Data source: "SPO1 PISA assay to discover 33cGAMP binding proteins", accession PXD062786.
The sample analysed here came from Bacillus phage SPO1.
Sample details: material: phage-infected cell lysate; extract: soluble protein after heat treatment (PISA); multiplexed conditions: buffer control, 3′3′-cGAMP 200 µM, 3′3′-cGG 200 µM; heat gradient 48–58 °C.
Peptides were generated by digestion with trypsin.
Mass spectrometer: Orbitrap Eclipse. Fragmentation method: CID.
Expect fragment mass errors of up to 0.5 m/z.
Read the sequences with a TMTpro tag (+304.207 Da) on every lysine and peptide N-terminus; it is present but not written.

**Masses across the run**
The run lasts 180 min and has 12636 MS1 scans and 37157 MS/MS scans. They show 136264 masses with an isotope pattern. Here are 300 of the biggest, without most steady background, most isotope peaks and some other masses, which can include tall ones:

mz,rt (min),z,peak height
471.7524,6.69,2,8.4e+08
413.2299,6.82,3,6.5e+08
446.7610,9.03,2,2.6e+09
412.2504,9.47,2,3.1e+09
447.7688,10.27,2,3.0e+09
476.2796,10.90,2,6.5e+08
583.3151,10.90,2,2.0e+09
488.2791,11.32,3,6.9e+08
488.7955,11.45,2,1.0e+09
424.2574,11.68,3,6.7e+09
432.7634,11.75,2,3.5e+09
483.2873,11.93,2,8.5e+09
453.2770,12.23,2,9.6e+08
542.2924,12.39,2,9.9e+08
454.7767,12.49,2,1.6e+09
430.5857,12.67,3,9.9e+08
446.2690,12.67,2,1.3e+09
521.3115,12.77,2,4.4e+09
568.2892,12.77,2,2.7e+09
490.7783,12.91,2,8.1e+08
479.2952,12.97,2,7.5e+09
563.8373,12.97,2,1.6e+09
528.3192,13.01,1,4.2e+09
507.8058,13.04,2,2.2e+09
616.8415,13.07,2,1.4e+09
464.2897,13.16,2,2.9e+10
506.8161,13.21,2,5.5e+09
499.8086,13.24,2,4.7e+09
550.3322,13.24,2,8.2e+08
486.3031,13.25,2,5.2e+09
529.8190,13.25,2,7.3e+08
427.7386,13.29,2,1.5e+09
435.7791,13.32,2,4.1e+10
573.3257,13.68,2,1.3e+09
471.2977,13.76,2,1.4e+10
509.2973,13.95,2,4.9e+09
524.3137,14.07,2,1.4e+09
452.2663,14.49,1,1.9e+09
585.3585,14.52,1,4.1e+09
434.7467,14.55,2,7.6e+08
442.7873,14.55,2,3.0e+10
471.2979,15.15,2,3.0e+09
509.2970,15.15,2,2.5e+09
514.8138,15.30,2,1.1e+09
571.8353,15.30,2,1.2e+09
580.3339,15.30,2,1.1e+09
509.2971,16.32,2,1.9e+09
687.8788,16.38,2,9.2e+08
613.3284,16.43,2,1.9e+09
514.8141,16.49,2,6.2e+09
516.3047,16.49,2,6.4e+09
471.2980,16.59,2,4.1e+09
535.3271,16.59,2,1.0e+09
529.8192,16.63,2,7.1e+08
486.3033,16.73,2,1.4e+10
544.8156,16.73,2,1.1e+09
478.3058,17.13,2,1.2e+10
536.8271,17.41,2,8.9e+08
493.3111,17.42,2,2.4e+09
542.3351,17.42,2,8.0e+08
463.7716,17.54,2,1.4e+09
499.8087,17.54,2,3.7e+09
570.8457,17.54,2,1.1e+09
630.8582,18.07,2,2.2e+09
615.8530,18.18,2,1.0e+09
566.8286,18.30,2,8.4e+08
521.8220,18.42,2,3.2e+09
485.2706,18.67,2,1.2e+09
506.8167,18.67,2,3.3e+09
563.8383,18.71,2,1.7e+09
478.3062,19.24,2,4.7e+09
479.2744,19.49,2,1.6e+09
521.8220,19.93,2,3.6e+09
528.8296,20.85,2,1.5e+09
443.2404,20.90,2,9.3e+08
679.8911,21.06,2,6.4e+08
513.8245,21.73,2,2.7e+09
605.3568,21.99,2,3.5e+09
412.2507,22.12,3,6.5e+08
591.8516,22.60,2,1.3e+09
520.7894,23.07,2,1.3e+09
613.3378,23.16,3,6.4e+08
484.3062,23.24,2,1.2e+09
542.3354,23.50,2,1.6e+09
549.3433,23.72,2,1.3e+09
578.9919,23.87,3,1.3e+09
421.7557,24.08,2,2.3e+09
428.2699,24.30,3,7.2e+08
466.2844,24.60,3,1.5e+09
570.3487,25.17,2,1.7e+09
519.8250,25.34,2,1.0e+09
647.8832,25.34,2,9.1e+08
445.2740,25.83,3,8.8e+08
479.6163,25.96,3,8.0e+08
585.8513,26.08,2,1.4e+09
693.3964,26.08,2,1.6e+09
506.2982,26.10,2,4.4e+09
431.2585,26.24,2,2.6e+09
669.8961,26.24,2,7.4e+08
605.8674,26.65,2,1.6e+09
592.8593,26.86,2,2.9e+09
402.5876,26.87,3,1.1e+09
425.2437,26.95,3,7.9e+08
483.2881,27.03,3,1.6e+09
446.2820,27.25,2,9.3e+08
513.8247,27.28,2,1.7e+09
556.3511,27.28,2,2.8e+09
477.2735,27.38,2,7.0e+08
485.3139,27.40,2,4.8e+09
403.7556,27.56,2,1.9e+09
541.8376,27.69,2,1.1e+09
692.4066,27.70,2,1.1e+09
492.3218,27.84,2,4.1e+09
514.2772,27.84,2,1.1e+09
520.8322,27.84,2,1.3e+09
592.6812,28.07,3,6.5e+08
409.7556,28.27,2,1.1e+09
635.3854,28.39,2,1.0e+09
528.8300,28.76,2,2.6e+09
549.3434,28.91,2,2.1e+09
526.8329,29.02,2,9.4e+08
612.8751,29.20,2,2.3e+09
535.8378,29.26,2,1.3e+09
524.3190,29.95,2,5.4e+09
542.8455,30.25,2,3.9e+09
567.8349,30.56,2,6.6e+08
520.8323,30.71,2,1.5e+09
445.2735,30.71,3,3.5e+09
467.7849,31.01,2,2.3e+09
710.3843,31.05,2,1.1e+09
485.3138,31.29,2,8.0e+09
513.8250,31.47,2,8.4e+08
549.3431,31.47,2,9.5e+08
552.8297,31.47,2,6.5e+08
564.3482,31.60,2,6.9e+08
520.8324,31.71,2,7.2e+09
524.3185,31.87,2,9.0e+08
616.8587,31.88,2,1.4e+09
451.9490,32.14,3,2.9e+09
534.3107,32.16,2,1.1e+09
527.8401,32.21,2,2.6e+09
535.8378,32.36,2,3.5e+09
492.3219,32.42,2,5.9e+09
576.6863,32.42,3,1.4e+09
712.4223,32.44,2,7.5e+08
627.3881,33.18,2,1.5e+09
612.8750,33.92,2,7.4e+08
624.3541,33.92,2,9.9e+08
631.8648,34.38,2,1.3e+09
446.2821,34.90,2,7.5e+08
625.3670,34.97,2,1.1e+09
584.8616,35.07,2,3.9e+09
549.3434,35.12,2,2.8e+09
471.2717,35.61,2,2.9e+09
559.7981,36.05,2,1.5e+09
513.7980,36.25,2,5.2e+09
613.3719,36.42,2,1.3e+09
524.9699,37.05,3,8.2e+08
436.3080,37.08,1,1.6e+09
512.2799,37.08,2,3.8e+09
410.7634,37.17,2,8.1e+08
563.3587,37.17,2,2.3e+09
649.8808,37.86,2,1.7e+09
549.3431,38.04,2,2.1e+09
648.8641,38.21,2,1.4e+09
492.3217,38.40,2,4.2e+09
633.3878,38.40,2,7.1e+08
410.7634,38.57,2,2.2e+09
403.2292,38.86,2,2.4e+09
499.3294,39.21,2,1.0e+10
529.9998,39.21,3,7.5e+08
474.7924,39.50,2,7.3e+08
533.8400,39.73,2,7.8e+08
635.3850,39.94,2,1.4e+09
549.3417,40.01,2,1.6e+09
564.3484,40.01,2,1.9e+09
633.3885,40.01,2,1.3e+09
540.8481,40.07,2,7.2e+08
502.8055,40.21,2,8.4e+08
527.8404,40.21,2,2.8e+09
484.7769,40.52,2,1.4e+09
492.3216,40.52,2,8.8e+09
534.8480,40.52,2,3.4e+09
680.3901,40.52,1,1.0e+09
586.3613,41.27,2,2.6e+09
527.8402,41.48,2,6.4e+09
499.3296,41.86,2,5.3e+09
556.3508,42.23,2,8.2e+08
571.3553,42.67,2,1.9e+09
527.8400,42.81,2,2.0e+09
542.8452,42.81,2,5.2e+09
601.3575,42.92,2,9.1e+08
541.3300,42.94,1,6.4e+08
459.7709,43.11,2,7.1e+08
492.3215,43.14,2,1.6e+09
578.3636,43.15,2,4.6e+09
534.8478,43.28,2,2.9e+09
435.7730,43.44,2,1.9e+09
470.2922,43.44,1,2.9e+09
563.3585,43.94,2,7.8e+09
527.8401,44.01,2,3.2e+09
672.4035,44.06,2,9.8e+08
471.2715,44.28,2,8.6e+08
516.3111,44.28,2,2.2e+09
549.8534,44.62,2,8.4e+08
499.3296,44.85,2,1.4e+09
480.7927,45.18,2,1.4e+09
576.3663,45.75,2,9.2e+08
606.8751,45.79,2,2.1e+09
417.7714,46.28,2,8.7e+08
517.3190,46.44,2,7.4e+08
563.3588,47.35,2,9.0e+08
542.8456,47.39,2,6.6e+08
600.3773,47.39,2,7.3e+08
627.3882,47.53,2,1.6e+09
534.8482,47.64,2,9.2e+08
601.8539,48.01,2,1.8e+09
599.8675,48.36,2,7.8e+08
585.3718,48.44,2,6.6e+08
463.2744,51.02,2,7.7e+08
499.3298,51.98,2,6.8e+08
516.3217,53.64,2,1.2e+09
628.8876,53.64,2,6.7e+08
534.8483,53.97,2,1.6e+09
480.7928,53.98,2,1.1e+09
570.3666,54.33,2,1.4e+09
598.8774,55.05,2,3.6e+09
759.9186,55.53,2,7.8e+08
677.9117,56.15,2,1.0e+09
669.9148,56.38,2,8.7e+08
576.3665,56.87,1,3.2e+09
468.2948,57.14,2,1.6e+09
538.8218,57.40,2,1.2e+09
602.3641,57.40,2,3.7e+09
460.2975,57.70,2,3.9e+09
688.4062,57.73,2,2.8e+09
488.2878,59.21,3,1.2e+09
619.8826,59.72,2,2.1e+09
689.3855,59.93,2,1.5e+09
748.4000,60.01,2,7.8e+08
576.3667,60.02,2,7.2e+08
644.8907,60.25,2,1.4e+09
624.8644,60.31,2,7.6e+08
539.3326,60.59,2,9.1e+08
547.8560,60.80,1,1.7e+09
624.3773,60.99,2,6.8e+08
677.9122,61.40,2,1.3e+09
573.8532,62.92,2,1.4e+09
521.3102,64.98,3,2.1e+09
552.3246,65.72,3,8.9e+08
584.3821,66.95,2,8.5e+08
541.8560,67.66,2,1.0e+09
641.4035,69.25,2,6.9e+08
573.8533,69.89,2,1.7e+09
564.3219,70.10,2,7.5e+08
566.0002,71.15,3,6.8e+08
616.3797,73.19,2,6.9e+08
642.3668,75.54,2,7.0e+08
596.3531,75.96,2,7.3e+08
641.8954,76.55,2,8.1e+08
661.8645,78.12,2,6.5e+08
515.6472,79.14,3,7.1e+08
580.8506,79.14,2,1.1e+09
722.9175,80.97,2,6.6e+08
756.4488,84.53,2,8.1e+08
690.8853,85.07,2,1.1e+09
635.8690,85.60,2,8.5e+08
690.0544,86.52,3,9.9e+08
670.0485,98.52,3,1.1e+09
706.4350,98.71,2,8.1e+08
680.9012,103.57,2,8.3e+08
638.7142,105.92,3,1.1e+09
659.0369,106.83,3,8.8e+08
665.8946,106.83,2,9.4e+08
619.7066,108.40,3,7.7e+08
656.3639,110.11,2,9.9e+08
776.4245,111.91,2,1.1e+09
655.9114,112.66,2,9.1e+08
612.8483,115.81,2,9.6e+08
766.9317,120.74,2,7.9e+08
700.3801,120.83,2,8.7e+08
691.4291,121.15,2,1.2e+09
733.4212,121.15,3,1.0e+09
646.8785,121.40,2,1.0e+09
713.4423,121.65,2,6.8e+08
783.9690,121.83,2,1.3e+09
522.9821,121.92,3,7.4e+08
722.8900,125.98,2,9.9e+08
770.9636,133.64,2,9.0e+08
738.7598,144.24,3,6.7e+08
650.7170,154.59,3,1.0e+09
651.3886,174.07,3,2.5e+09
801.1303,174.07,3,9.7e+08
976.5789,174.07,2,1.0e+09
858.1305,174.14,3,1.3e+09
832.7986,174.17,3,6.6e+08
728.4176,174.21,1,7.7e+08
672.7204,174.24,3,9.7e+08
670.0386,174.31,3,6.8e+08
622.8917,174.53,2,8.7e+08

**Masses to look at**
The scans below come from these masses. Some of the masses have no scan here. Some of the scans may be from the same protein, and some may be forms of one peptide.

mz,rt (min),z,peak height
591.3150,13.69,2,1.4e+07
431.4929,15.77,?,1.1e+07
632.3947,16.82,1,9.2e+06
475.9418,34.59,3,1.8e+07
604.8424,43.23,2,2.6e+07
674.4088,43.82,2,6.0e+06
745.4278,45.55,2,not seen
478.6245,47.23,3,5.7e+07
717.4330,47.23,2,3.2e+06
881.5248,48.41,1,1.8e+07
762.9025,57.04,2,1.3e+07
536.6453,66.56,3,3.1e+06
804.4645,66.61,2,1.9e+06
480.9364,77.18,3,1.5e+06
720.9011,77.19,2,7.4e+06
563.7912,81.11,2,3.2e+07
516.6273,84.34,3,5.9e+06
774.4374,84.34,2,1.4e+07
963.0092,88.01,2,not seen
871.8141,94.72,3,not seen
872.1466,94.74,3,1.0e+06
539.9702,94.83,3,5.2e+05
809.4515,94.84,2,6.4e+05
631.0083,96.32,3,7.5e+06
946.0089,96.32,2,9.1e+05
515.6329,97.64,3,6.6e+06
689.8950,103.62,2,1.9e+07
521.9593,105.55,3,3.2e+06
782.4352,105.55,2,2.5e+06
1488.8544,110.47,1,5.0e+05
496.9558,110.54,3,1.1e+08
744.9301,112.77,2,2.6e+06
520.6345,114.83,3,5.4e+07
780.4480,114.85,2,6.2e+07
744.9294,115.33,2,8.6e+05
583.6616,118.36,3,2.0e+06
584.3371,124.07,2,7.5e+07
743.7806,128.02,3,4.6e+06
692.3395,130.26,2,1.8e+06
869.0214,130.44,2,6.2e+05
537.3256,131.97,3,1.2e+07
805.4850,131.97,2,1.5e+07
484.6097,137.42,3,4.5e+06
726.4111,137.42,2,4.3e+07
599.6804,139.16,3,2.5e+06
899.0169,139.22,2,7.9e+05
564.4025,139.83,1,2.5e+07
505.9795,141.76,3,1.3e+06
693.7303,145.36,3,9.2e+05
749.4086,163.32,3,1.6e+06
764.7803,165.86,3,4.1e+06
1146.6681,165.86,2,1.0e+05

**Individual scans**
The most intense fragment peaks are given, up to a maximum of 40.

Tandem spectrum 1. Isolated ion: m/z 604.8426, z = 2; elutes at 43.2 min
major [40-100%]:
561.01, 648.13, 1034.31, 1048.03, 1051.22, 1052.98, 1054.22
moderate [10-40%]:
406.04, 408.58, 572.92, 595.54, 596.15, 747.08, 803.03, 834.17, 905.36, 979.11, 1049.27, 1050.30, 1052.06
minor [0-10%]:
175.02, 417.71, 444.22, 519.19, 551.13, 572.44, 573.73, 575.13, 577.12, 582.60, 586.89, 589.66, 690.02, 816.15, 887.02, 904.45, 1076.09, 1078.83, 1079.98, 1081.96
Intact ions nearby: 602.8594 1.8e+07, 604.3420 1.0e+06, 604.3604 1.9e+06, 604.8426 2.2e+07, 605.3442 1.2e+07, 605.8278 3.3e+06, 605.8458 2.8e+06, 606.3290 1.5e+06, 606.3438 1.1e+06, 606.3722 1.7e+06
Peptide call: TIEVSAER
Chance of being right: 0.99
Runners-up: -
Fragment annotation:
ion	m/z
b3	648.13
b7	1034.31
y5	561.01
p-H2O++	595.54
y7	803.03
b4	747.08
b5	834.17
b1	406.04
b6	905.36
y6	690.02
b2	519.19
b5-H2O	816.15
y1	175.02

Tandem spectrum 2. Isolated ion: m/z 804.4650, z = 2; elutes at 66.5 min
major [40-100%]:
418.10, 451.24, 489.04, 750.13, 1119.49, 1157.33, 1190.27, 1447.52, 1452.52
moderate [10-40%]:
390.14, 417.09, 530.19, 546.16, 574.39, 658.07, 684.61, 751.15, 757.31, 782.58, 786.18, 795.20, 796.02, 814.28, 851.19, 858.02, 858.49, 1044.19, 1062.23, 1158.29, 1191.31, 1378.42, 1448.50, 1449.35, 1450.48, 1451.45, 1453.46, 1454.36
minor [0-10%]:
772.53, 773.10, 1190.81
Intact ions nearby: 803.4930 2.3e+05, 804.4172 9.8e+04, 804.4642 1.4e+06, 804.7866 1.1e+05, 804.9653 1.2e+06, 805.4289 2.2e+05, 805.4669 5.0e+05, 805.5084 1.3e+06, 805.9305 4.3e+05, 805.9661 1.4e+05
Peptide call: LAGPNTPSDK
Chance of being right: 0.99
Runners-up: -
Fragment annotation:
ion	m/z
y4	750.13
y8	1119.49
y1	451.24
b9	1157.33
y9	1190.27
b1	418.10
b2	489.04
y7	1062.23
b6	858.02
p-H2O++	795.20
y4 isotope	751.15
b3	546.16
b9 isotope	1158.29
y5	851.19
b5	757.31
a1	390.14
y5-H2O++	417.09
y7-H2O	1044.19

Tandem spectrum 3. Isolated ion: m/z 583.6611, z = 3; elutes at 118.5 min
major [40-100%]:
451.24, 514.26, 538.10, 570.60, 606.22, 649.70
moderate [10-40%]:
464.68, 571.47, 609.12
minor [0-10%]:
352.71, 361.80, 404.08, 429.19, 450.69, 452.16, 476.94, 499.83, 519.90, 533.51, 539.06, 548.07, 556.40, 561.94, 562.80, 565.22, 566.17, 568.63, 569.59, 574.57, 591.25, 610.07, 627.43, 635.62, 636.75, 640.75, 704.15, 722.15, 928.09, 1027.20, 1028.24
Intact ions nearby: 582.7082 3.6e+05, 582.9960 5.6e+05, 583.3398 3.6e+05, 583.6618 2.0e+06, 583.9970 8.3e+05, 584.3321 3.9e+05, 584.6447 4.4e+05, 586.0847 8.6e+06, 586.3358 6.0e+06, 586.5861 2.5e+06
Peptide call: FEM(+15.99)EAVLASK
Chance of being right: 0.99
Runners-up: -
Fragment annotation:
ion	m/z
b8++	606.22
b9++ or y9++	649.70
b6++	514.26
y1	451.24
b7++	570.60
y2	538.10
y3	609.12
b5++	464.68
y3-H2O	591.25
y2 isotope	539.06
y4	722.15
b6	1027.20
y4-H2O	704.15
b5	928.09
y3 isotope	610.07
b6 isotope	1028.24

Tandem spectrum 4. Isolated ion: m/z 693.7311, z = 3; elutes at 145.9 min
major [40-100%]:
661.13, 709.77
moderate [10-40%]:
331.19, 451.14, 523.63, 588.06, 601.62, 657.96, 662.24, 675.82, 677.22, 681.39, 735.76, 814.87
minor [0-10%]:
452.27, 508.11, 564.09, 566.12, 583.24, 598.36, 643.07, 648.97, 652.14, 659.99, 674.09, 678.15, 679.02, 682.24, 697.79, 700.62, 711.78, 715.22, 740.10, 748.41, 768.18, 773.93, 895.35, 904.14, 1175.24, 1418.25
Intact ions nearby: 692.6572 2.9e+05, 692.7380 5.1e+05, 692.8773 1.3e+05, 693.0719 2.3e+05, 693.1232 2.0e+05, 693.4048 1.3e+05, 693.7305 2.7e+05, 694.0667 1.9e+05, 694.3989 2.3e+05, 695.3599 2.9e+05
Peptide call: EILSEGLENEPLK
Chance of being right: 0.90
Runners-up: -
Protein: DNA ligase (32.95, B6V2K8)
Fragment annotation:
ion	m/z
b10++	709.77
y3	661.13
y1	451.14
y3++	331.19
y9-H2O++ or y9-NH3++	657.96
b8++	588.06
y3 isotope	662.24
b12++	814.87
b7++	523.63
y1 isotope	452.27
b3	659.99
y3-H2O or b3-NH3	643.07
b10	1418.25
y2	564.09
y6-H2O++	508.11
b10-H2O++	700.62
y5	904.14
b8	1175.24

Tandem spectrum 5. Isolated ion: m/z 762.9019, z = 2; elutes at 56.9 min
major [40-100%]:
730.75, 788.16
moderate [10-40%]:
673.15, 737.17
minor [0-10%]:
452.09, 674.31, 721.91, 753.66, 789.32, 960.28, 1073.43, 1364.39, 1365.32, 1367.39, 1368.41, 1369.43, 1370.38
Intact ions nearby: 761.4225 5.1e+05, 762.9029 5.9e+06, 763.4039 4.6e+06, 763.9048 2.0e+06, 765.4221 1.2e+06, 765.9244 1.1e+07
Peptide call: M(+15.99)IGDPSQTISR
Chance of being right: 0.65
Runners-up: -
Fragment annotation:
ion	m/z
y7	788.16
b4	737.17
y6-H2O	673.15
y7 isotope	789.32
y6-H2O isotope	674.31
b1	452.09

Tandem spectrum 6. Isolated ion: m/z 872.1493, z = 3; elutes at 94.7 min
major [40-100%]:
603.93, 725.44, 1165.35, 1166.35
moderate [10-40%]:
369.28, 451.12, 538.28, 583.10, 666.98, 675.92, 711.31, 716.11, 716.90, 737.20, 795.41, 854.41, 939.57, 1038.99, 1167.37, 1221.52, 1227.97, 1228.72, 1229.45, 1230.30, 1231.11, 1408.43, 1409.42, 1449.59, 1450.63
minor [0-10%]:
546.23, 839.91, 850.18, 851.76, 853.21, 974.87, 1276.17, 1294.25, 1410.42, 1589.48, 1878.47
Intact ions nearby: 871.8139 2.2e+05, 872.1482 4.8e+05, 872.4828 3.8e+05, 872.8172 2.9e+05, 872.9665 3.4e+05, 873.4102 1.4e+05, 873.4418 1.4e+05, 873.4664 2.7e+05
Peptide call: KPQEN(+0.98)GSVPTNWESK
Chance of being right: 0.95
Runners-up: -
Fragment annotation:
ion	m/z
b5++	603.93
b8++	725.44
y7	1165.35
y7 isotope	1166.35
b7++ or y9++	675.92
y1	451.12
y10	1408.43
y7++	583.10
b8-H2O++	716.11
b1	737.20
y2	538.28
y14++	939.57
b13++	1038.99
b8	1449.59
b1++	369.28
b4++	546.23
b12++	974.87
y4	853.21

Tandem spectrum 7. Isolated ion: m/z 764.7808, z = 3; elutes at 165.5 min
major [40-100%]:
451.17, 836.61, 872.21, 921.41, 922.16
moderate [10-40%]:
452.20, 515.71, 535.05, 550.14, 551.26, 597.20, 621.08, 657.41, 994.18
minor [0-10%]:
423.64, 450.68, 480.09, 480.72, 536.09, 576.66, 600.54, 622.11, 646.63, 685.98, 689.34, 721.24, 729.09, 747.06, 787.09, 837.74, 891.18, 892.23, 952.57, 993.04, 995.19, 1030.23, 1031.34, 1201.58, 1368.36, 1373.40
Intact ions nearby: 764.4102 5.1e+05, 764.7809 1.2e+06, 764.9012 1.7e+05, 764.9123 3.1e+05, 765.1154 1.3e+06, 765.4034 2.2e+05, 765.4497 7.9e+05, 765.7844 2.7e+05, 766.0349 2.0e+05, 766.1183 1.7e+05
Peptide call: EENLTPIVIGSDVAVK
Chance of being right: 0.90
Runners-up: -
Fragment annotation:
ion	m/z
b14++	872.21
b13++	836.61
y1	451.17
b15++	921.41
y6	922.16
y2	550.14
y3	621.08
b9++	657.41
y1 isotope	452.20
y2 isotope	551.26
a2	535.05
b5	891.18
y3 isotope	622.11
b5 isotope	892.23
b10++	685.98
b11++	729.09
b8++	600.54

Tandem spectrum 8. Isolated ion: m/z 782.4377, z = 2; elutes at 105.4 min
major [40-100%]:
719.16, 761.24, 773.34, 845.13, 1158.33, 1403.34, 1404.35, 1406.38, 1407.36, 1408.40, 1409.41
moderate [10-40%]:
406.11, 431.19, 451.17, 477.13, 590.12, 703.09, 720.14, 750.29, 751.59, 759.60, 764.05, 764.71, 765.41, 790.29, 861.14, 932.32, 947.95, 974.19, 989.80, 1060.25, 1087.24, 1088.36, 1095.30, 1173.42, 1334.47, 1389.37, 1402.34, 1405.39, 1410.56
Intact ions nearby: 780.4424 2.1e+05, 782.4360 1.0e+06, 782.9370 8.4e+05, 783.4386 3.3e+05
Peptide call: TALEAAAQLSER
Chance of being right: 0.99
Runners-up: -
Fragment annotation:
ion	m/z
y8	845.13
p-H2O++	773.34
y11	1158.33
b4	719.16
y10	1087.24
y9	974.19
b6	861.14
b1	406.11
b3	590.12
b2	477.13
b7	932.32
b9	1173.42
b8	1060.25
b11	1389.37
b5	790.29
y10 isotope	1088.36
y6	703.09
b4 isotope	720.14

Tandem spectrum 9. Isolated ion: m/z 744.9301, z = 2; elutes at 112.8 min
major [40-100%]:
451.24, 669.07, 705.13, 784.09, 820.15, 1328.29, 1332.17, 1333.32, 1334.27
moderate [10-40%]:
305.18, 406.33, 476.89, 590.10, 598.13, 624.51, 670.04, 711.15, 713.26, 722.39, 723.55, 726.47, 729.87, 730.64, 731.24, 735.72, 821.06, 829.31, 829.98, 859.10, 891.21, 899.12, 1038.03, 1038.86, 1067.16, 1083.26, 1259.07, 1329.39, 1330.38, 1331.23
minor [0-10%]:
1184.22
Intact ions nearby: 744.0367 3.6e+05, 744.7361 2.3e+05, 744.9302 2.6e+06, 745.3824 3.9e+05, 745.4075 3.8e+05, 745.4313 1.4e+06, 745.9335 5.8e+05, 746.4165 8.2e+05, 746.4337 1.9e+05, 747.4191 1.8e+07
Peptide call: TALDDAFK
Chance of being right: 0.99
Runners-up: -
Fragment annotation:
ion	m/z
y3	669.07
b5	820.15
b4	705.13
y4	784.09
y1	451.24
y5	899.12
y7	1083.26
b6	891.21
p-H2O++	735.72
y3 isotope	670.04
y2	598.13
b2	476.89
b3	590.10
b5 isotope	821.06

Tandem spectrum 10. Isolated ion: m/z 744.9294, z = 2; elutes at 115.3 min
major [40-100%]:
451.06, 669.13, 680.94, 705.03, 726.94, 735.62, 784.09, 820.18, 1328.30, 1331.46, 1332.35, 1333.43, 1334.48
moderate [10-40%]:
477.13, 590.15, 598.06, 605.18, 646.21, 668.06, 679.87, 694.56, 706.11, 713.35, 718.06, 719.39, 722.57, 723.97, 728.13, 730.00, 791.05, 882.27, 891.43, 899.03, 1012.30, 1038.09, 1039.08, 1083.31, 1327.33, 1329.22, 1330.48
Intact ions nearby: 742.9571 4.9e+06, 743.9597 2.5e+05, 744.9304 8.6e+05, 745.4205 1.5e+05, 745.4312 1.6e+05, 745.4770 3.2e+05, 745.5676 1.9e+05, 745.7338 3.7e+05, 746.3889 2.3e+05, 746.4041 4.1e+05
Same precursor as scan 9, but 3 min later. The peaks in common include that scan's b5, b6, y1, y2, y3, y4, y5 and y7.
Peptide call: TALDDAFK
Chance of being right: 0.99
Runners-up: -
Fragment annotation:
ion	m/z
y3	669.13
b5	820.18
b4	705.03
y1	451.06
p-H2O++	735.62
y4	784.09
b3	590.15
b6	891.43
y2	598.06
b2	477.13
b7	1038.09
b4 isotope	706.11
y7	1083.31
y6	1012.30
y5	899.03

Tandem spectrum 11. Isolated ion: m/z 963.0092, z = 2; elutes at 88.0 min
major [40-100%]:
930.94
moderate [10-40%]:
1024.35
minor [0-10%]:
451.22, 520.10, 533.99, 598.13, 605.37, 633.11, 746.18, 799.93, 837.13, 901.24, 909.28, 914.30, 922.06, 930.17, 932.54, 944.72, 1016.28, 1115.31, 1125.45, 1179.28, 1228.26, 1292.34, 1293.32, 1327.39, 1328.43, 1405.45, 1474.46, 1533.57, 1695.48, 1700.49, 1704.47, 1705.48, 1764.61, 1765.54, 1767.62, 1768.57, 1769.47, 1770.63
Peptide call: SQIIYDTSDM(+15.99)K
Chance of being right: 0.99
Runners-up: -
Fragment annotation:
ion	m/z
b6	1024.35
y5	901.24
b9	1327.39
b4	746.18
b5	909.28
y2	598.13
y7	1179.28
y6	1016.28
b3	633.11
y8	1292.34
b2	520.10
b10	1474.46
b7	1125.45
b9 isotope	1328.43
y8 isotope	1293.32

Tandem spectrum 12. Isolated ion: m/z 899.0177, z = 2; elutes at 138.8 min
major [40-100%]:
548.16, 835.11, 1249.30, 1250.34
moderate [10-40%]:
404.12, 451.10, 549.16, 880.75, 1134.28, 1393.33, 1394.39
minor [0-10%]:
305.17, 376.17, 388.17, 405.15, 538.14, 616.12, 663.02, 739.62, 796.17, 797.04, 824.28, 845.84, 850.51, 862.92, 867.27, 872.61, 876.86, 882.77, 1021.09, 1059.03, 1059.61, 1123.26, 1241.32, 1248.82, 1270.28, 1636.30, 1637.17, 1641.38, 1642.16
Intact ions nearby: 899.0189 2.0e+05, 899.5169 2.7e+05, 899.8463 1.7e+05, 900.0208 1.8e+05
Peptide call: VPDEYIIDPK
Chance of being right: 0.98
Runners-up: -
Protein: DNA ligase (32.95, B6V2K8)
Fragment annotation:
ion	m/z
y2	548.16
b8	1249.30
b8 isotope	1250.34
y9	1393.33
b1	404.12
y1	451.10
y9 isotope	1394.39
y2 isotope	549.16
b7	1134.28
y3	663.02
b3	616.12
a1	376.17
b6	1021.09
b1 isotope	405.15

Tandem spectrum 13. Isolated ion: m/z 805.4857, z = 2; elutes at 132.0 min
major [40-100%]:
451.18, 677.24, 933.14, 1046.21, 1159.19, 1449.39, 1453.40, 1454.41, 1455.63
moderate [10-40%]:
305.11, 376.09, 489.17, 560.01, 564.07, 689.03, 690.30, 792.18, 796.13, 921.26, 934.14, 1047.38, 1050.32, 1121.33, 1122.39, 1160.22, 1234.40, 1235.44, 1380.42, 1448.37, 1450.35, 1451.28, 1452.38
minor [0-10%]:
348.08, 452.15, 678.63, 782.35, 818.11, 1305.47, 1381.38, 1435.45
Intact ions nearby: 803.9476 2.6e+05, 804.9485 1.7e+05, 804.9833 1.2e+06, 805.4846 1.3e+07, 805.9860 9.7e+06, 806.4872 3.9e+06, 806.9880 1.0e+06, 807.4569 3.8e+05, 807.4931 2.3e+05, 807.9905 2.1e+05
Peptide call: ALAEEDLLK
Chance of being right: 0.99
Runners-up: -
Fragment annotation:
ion	m/z
b6	933.14
y3	677.24
y1	451.18
b7	1046.21
b8	1159.19
y7	1121.33
y2	564.07
b1	376.09
y8	1234.40
b8 isotope	1160.22
b4	689.03
b2	489.17
y5	921.26
b3	560.01
b6 isotope	934.14
y6	1050.32
p-H2O++	796.13
y4	792.18
y7 isotope	1122.39
y8 isotope	1235.44
b7 isotope	1047.38
y1 isotope	452.15
a1	348.08
b5	818.11

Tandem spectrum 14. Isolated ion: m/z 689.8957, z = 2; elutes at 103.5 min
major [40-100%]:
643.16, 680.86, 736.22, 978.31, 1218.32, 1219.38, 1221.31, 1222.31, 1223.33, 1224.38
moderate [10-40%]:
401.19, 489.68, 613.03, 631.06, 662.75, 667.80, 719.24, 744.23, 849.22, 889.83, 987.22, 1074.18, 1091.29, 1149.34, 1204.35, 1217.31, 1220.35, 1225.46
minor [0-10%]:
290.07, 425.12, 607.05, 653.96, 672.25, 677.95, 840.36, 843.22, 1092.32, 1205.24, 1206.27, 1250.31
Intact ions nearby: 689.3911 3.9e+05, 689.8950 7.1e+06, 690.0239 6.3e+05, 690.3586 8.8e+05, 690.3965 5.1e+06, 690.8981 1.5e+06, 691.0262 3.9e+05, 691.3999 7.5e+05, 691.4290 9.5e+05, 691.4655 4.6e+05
Peptide call: SNTELELLR
Chance of being right: 0.99
Runners-up: -
Fragment annotation:
ion	m/z
b6	978.31
b4	736.22
y5	643.16
p-H2O++	680.86
y3	401.19
b8	1204.35
b7	1091.29
b4-NH3	719.24
y8	987.22
b5	849.22
b8 isotope	1205.24
b3	607.05
b7 isotope	1092.32

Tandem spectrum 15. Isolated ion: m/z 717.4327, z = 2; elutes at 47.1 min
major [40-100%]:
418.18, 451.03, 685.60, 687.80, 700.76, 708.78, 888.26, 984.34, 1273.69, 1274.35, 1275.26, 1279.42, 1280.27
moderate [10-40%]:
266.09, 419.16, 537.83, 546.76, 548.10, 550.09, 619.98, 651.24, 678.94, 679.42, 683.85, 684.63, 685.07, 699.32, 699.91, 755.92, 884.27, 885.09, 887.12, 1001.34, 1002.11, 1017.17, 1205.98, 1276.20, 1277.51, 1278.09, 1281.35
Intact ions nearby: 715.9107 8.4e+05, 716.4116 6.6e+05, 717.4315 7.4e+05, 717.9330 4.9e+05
Peptide call: IEHAEVK
Chance of being right: 0.98
Runners-up: -
Fragment annotation:
ion	m/z
y1	451.03
b1	418.18
y3	679.42
y2	550.09
b5	884.27
b1 isotope	419.16

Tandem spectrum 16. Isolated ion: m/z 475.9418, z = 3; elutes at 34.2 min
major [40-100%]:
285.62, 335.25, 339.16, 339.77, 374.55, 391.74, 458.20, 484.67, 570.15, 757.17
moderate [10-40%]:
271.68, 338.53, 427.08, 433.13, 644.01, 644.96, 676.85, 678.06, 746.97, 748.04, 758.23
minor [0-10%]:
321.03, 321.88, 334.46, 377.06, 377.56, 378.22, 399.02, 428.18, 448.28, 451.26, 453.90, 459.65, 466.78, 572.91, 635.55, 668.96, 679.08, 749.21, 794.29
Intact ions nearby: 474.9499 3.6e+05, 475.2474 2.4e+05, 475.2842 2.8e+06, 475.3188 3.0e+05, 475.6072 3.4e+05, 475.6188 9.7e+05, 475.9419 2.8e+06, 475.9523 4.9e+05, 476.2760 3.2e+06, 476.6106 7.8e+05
Peptide call: QHVIADPSVR
Chance of being right: 0.99
Runners-up: -
Fragment annotation:
ion	m/z
y4	458.20
b3++	335.25
b2++	285.62
b6++	484.67
y7	757.17
b2	570.15
b4++	391.74
y6	644.01
b1	433.13
b5++	427.08
y7 isotope	758.23
y6 isotope	644.96

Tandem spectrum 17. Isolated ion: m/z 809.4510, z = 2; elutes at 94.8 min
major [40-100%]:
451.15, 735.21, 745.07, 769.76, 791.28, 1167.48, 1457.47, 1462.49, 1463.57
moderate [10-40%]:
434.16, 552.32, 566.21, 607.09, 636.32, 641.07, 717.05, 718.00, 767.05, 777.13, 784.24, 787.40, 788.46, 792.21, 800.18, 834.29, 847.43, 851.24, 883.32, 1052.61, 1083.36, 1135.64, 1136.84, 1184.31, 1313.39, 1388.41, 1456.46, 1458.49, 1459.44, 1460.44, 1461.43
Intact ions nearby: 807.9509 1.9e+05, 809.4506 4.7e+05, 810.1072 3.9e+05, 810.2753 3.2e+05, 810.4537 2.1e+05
Peptide call: ETTVVW(+31.99)DK
Chance of being right: 0.90
Runners-up: -
Fragment annotation:
ion	m/z
b7	1167.48
y1	451.15
b4	735.21
y4	883.32
y7	1184.31
y3	784.24
b5	834.29
p-H2O++	800.18
b1 or y1-NH3	434.16
y2	566.21
b3	636.32
y6	1083.36

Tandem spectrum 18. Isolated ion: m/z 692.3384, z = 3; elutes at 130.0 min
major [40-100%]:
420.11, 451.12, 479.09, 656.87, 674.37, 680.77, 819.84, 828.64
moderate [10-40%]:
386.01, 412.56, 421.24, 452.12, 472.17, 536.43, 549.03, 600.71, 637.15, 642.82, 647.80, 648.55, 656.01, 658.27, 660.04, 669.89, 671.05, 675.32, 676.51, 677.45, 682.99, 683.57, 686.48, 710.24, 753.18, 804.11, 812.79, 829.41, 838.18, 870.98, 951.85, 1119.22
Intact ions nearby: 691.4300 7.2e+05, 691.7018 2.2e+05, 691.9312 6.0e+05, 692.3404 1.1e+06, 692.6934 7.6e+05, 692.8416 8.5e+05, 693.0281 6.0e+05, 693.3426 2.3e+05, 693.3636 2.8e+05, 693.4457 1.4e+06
Peptide call: unknown

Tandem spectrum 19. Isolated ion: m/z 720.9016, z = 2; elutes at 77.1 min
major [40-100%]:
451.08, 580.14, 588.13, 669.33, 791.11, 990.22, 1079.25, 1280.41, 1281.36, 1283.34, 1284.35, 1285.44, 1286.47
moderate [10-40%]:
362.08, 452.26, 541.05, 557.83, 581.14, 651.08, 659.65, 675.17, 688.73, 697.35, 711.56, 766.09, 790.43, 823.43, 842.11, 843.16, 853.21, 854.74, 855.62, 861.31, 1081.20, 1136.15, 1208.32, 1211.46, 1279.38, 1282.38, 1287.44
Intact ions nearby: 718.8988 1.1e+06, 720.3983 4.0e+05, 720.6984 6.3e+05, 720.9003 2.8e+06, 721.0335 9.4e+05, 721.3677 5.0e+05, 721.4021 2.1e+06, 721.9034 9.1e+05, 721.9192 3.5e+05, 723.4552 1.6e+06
Peptide call: GPESWEK
Chance of being right: 0.98
Runners-up: -
Protein: DNA ligase (32.95, B6V2K8)
Fragment annotation:
ion	m/z
y1	451.08
y2	580.14
b6	990.22
y6	1079.25
b3	588.13
y4	853.21
b1	362.08
p-H2O++	711.56
y3	766.09
b4	675.17
y2 isotope	581.14
y1 isotope	452.26
b5	861.31

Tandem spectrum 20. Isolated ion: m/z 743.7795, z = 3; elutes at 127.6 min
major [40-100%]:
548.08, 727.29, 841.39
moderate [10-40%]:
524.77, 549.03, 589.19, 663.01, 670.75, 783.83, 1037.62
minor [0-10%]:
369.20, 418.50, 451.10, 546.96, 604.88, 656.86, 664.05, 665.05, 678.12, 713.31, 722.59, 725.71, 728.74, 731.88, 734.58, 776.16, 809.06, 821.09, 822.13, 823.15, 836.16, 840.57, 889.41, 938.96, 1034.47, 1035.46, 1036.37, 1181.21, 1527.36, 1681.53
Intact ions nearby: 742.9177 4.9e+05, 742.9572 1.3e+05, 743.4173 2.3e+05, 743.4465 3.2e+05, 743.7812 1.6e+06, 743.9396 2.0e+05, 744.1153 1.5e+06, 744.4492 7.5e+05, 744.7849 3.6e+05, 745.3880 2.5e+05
Relative to scan 12, this peptide measures about 432.30 Da heavier. Shared peaks include that scan's y1, y2 and y3. Moved by the same mass: scan 12's b1 to 836.16 (b2 here), b8 to 1681.53 (b9 here).
Peptide call: KVPDEYIIDPK
Chance of being right: 0.99
Runners-up: -
Protein: DNA ligase (32.95, B6V2K8)
Fragment annotation:
ion	m/z
b9++	841.39
y2	548.08
b7++	727.29
b4++	524.77
b6++	670.75
b8++	783.83
y2 isotope	549.03
y3	663.01
b5++	589.19
y1	451.10
y4	776.16
y6-NH3	1035.46
y5	889.41
b2++	418.50
y3 isotope	664.05
y7	1181.21
b2	836.16
b1++	369.20
b9	1681.53

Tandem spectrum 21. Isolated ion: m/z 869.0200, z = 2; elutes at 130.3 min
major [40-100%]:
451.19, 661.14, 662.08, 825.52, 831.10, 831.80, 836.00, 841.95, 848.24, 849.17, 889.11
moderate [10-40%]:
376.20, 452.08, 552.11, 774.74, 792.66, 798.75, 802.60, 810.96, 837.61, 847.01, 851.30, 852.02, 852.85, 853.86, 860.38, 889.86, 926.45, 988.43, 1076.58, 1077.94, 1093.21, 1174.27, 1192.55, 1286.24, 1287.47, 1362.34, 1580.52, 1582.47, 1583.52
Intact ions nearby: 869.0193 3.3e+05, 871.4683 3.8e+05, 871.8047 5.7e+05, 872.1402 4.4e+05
Peptide call: AVADLDVQGIK
Chance of being right: 0.98
Runners-up: -
Fragment annotation:
ion	m/z
y5	848.24
y5 isotope	849.17
y1	451.19
b4	661.14
b6	889.11
b1	376.20
y7	1076.58
b7	988.43

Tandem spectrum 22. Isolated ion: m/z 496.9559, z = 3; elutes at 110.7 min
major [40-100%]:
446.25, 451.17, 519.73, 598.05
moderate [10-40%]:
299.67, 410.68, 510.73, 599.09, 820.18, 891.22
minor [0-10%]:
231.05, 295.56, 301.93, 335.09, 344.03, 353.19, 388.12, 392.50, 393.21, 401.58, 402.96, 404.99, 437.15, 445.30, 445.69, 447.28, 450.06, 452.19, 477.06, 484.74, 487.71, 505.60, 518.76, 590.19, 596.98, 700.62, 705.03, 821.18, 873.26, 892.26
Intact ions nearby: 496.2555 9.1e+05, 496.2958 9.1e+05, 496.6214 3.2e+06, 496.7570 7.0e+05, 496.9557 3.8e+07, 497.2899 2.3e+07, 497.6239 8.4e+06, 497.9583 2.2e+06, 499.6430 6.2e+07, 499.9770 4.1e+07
The same neutral mass as scan 9, at another charge, but 2 min earlier. Shared peaks include scan 9's b2, b3, b5, b6, y1 and y2.
Peptide call: TALDDAFK
Chance of being right: 0.99
Runners-up: -
Fragment annotation:
ion	m/z
b6++	446.25
b7++	519.73
y1	451.17
y2	598.05
y2++	299.67
b6	891.22
b5++	410.68
b7-H2O++	510.73
y2 isotope	599.09
b5	820.18
y1 isotope	452.19
b3	590.19
b6 isotope	892.26
y3++	335.09
y5++	450.06
b6-H2O++	437.15
b2	477.06
y4++	392.50
b5 isotope	821.18

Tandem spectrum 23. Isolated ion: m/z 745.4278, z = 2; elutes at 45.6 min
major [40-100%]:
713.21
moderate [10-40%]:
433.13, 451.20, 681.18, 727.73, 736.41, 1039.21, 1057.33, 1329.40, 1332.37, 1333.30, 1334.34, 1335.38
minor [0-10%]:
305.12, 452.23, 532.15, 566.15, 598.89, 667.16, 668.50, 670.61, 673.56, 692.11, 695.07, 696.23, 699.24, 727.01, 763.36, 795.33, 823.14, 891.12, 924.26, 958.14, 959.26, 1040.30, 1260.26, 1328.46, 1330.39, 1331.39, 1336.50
Peptide call: QVYQTDK
Chance of being right: 0.99
Runners-up: -
Protein: Gp2.12 (2.12, B6V2Z2)
Fragment annotation:
ion	m/z
y1	451.20
b6	1039.21
p-H2O++	736.41
b1	433.13
y6	1057.33
y5	958.14
b2	532.15
b3	695.07
b4	823.14
y2	566.15
y5 isotope	959.26
b5	924.26
b3 isotope	696.23
y1 isotope	452.23

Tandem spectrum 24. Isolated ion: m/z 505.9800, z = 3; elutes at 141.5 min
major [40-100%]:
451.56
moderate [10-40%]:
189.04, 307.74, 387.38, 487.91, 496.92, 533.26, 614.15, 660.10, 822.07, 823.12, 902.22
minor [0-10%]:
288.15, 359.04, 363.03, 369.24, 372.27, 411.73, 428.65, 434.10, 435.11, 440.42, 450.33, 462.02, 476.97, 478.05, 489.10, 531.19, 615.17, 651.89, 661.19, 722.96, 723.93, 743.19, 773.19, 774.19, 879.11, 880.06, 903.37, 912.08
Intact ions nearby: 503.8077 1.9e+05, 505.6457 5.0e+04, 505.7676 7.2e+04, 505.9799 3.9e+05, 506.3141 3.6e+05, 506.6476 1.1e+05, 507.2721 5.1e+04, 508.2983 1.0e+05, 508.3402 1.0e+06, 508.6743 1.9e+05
Peptide call: IIEIEYK
Chance of being right: 0.98
Runners-up: -
Protein: DNA ligase (32.95, B6V2K8)
Fragment annotation:
ion	m/z
b5++	451.56
b6++	533.26
y2	614.15
y2++	307.74
b4++	387.38
b5	902.22
b3	660.10
y3++	372.27
b4	773.19
y2 isotope	615.17
b5 isotope	903.37
y4++	428.65
y3	743.19
b3 isotope	661.19
b4 isotope	774.19
y1-NH3	434.10
b2	531.19

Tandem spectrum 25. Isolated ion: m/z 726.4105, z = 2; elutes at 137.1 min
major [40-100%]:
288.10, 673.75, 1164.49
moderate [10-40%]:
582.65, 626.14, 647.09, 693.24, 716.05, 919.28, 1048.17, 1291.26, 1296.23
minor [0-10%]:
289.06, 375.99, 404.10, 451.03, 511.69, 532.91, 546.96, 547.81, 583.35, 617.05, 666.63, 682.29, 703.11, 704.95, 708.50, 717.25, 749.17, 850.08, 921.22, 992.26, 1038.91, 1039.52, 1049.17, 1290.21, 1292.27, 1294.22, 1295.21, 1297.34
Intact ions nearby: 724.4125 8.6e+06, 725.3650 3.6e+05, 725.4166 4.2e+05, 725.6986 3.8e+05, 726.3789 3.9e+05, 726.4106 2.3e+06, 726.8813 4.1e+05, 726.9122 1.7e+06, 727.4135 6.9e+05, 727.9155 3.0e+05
Peptide call: VEGIFAAGDIR
Chance of being right: 0.99
Runners-up: -
Fragment annotation:
ion	m/z
b9	1164.49
y2	288.10
y9	919.28
y10	1048.17
b1	404.10
b4	703.11
b2	532.91
b7	992.26
b6	921.22
b5	850.08
a1	375.99
y9-H2O++	451.03
y7	749.17

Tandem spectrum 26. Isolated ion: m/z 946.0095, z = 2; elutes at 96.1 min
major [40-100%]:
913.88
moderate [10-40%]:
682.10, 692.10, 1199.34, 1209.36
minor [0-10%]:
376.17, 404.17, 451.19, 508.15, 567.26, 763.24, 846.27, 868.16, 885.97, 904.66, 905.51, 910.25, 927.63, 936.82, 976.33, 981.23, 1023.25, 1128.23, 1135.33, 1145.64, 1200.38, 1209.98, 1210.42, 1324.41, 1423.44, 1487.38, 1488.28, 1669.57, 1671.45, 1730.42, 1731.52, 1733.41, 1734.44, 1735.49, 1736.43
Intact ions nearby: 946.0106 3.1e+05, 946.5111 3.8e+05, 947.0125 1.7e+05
Peptide call: VYDGEIM(+15.99)APSGK
Chance of being right: 0.99
Runners-up: -
Protein: DNA ligase (32.95, B6V2K8)
Fragment annotation:
ion	m/z
y4	692.10
b3	682.10
y9	1209.36
b8	1199.34
b6	981.23
y6	910.25
b5	868.16
y5	763.24
b1	404.17
y11	1487.38
b7	1128.23
y8-NH3	1135.33
y7	1023.25
y11 isotope	1488.28
b11-NH3	1423.44
b8 isotope	1200.38
y1	451.19
y10	1324.41
y2	508.15

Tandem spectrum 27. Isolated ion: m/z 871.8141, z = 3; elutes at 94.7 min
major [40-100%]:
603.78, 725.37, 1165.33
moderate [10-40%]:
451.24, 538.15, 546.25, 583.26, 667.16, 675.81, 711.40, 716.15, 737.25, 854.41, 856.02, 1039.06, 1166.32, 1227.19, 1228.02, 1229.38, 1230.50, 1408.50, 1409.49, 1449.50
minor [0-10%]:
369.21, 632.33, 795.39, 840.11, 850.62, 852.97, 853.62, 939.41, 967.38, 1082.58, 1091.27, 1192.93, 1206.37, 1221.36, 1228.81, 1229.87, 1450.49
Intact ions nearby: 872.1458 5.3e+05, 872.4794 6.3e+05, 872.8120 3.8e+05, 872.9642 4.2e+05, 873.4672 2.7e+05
Relative to scan 6, the neutral mass is about 1.01 Da lighter. Recurring here: that scan's b5++, b8++, y1, y2, y7, y7++, y10 and y14++.
Peptide call: KPQENGSVPTNWESK
Chance of being right: 0.99
Runners-up: -
Fragment annotation:
ion	m/z
b5++	603.78
b8++	725.37
y7	1165.33
y10	1408.50
b7++	675.81
y7 isotope	1166.32
y7++	583.26
b1	737.25
y3	667.16
y2	538.15
y10 isotope	1409.49
y1	451.24
b4++	546.25
b1++	369.21
y14++	939.41
y5	967.38
b4	1091.27

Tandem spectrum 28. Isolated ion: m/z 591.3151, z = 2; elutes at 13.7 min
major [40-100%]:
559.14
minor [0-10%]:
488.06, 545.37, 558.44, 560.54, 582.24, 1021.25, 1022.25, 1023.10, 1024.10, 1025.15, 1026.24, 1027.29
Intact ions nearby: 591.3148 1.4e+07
Peptide call: M(+15.99)LEQGQR
Chance of being right: 0.60
Runners-up: -
Fragment annotation:
ion	m/z
y4	488.06
p-H2O++	582.24

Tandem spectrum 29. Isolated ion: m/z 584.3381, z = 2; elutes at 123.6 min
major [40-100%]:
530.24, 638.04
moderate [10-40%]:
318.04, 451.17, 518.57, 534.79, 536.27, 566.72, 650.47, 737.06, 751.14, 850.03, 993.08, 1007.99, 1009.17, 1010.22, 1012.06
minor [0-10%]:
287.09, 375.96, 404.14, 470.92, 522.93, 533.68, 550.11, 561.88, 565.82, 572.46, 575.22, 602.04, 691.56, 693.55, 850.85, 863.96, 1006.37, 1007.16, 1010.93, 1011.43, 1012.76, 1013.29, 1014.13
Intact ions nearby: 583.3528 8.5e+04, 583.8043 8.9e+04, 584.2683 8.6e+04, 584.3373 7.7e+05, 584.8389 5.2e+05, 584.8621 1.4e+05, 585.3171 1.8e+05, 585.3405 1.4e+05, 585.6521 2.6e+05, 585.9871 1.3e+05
Peptide call: AFDILER
Chance of being right: 0.85
Runners-up: AFDLLER, 0.05
Leucine and isoleucine cannot be told apart here.
Protein: DNA ligase (32.95, B6V2K8)
Fragment annotation for the leading candidate:
ion	m/z
b3	638.04
y4	530.24
b4	751.14
b1	375.96
b2	522.93
p-H2O++	575.22
y2-NH3	287.09

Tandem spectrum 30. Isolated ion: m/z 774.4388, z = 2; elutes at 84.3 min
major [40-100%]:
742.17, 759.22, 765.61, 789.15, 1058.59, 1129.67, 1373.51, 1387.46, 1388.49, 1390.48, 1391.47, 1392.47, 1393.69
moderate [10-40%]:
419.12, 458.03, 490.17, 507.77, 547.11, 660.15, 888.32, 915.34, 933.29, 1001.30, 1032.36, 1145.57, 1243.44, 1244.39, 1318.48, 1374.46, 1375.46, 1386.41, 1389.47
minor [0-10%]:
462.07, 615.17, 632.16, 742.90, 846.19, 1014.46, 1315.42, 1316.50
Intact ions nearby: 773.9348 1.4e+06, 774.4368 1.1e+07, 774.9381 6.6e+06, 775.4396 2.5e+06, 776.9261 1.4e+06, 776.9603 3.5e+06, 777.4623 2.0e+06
Peptide call: NAGLEGSVIVER
Chance of being right: 0.99
Runners-up: -
Fragment annotation:
ion	m/z
y7	759.22
y11	1129.67
p-H2O++	765.61
y10	1058.59
b11	1373.51
b5	789.15
b1	419.12
b9	1145.57
b4	660.15
y8	888.32
b8	1032.36
b2	490.17
b10	1244.39
b7-H2O	915.34
b3	547.11
b7	933.29
b11 isotope	1374.46
y9	1001.30
b8-H2O	1014.46
a4	632.16
a2	462.07
b6	846.19
y5	615.17

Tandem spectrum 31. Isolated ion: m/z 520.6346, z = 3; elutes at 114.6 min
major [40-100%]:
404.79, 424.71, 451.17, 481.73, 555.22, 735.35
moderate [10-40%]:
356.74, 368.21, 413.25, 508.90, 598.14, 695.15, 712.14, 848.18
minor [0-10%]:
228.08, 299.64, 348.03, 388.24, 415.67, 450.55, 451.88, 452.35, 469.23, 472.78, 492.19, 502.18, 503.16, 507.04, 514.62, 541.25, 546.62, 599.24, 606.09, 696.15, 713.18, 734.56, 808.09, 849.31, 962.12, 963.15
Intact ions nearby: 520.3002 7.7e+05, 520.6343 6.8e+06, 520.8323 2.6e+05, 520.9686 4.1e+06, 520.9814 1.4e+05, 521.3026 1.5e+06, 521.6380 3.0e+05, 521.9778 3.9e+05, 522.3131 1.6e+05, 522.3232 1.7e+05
Peptide call: SDVELNFK
Chance of being right: 0.99
Runners-up: -
Protein: DNA ligase (32.95, B6V2K8)
Fragment annotation:
ion	m/z
b7++	555.22
y1	451.17
b5++	424.71
b4	735.35
b6++	481.73
y2	598.14
y3++	356.74
y3-NH3	695.15
b5	848.18
y3	712.14
y4++	413.25
b4++	368.21
b3	606.09
p-H2O+++	514.62
y2++	299.64
b6	962.12
y2 isotope	599.24
y3 isotope	713.18
b5 isotope	849.31
y3-NH3 isotope	696.15
b6 isotope	963.15
b5-H2O++	415.67
b2	507.04

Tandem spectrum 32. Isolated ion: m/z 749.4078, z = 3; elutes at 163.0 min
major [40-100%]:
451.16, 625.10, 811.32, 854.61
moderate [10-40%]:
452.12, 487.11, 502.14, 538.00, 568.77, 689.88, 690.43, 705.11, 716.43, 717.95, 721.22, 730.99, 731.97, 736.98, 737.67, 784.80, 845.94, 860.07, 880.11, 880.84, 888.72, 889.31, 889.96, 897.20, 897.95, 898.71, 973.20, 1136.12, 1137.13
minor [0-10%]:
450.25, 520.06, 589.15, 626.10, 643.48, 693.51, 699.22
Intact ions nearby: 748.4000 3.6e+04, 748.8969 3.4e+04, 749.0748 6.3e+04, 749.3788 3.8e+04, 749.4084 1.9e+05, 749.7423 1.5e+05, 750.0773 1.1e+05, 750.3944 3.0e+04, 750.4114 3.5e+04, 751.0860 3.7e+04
Peptide call: NEALQLYDQLESSK
Chance of being right: 0.90
Runners-up: -
Fragment annotation:
ion	m/z
y1	451.16
b11++	811.32
b12++	854.61
y3	625.10
b13-H2O++	889.31
b4	731.97
b6	973.20
y2	538.00
b10-H2O++	737.67
b7++	568.77
b5	860.07
y1 isotope	452.12
b9++	690.43
a2 or y2-H2O	520.06
y9++	693.51

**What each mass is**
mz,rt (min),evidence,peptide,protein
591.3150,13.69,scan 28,M(+15.99)LEQGQR (uncertain),-
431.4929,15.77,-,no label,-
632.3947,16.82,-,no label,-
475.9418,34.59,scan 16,QHVIADPSVR,-
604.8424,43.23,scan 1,TIEVSAER,-
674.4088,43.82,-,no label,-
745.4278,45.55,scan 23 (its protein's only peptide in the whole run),QVYQTDK,Gp2.12 (B6V2Z2) (rests on one peptide)
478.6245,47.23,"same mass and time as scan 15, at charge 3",IEHAEVK,-
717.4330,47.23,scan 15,IEHAEVK,-
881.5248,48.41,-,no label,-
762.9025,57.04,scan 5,M(+15.99)IGDPSQTISR (uncertain),-
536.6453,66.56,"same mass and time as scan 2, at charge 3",LAGPNTPSDK,-
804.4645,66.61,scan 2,LAGPNTPSDK,-
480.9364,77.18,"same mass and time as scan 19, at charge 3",GPESWEK,DNA ligase (B6V2K8)
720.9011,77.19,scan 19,GPESWEK,DNA ligase (B6V2K8)
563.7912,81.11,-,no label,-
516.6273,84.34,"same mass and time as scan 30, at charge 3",NAGLEGSVIVER,-
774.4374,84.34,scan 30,NAGLEGSVIVER,-
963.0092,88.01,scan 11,SQIIYDTSDM(+15.99)K,-
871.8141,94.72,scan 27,KPQENGSVPTNWESK,-
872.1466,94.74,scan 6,KPQEN(+0.98)GSVPTNWESK,-
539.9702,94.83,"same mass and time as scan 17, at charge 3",ETTVVW(+31.99)DK,-
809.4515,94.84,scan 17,ETTVVW(+31.99)DK,-
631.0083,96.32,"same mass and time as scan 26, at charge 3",VYDGEIM(+15.99)APSGK,DNA ligase (B6V2K8)
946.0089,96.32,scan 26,VYDGEIM(+15.99)APSGK,DNA ligase (B6V2K8)
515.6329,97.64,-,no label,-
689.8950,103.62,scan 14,SNTELELLR,-
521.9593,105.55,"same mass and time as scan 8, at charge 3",TALEAAAQLSER,-
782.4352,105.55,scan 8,TALEAAAQLSER,-
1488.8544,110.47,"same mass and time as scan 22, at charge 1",TALDDAFK,-
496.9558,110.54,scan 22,TALDDAFK,-
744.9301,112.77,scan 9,TALDDAFK,-
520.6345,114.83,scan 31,SDVELNFK,DNA ligase (B6V2K8)
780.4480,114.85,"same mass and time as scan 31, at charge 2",SDVELNFK,DNA ligase (B6V2K8)
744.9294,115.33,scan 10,TALDDAFK,-
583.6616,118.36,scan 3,FEM(+15.99)EAVLASK,-
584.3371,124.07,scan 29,AFDILER,DNA ligase (B6V2K8)
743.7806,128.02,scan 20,KVPDEYIIDPK,DNA ligase (B6V2K8)
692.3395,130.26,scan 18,no label,-
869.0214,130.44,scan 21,AVADLDVQGIK,-
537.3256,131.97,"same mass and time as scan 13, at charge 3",ALAEEDLLK,-
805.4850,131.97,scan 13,ALAEEDLLK,-
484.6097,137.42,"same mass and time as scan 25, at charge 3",VEGIFAAGDIR,-
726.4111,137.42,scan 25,VEGIFAAGDIR,-
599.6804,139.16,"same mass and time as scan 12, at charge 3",VPDEYIIDPK,DNA ligase (B6V2K8)
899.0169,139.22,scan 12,VPDEYIIDPK,DNA ligase (B6V2K8)
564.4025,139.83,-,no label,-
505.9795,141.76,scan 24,IIEIEYK,DNA ligase (B6V2K8)
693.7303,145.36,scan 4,EILSEGLENEPLK,DNA ligase (B6V2K8)
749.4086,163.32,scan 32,NEALQLYDQLESSK,-
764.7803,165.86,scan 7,EENLTPIVIGSDVAVK,-
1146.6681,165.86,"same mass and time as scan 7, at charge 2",EENLTPIVIGSDVAVK,-

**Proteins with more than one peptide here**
- Scans 4, 12, 19, 20, 24, 26, 29 and 31: 8 peptides of DNA ligase (32.95, B6V2K8). These scans cover residues 11-17, 29-41, 68-75, 153-163, 207-218, 288-294 and 393-399 of its 423 residues.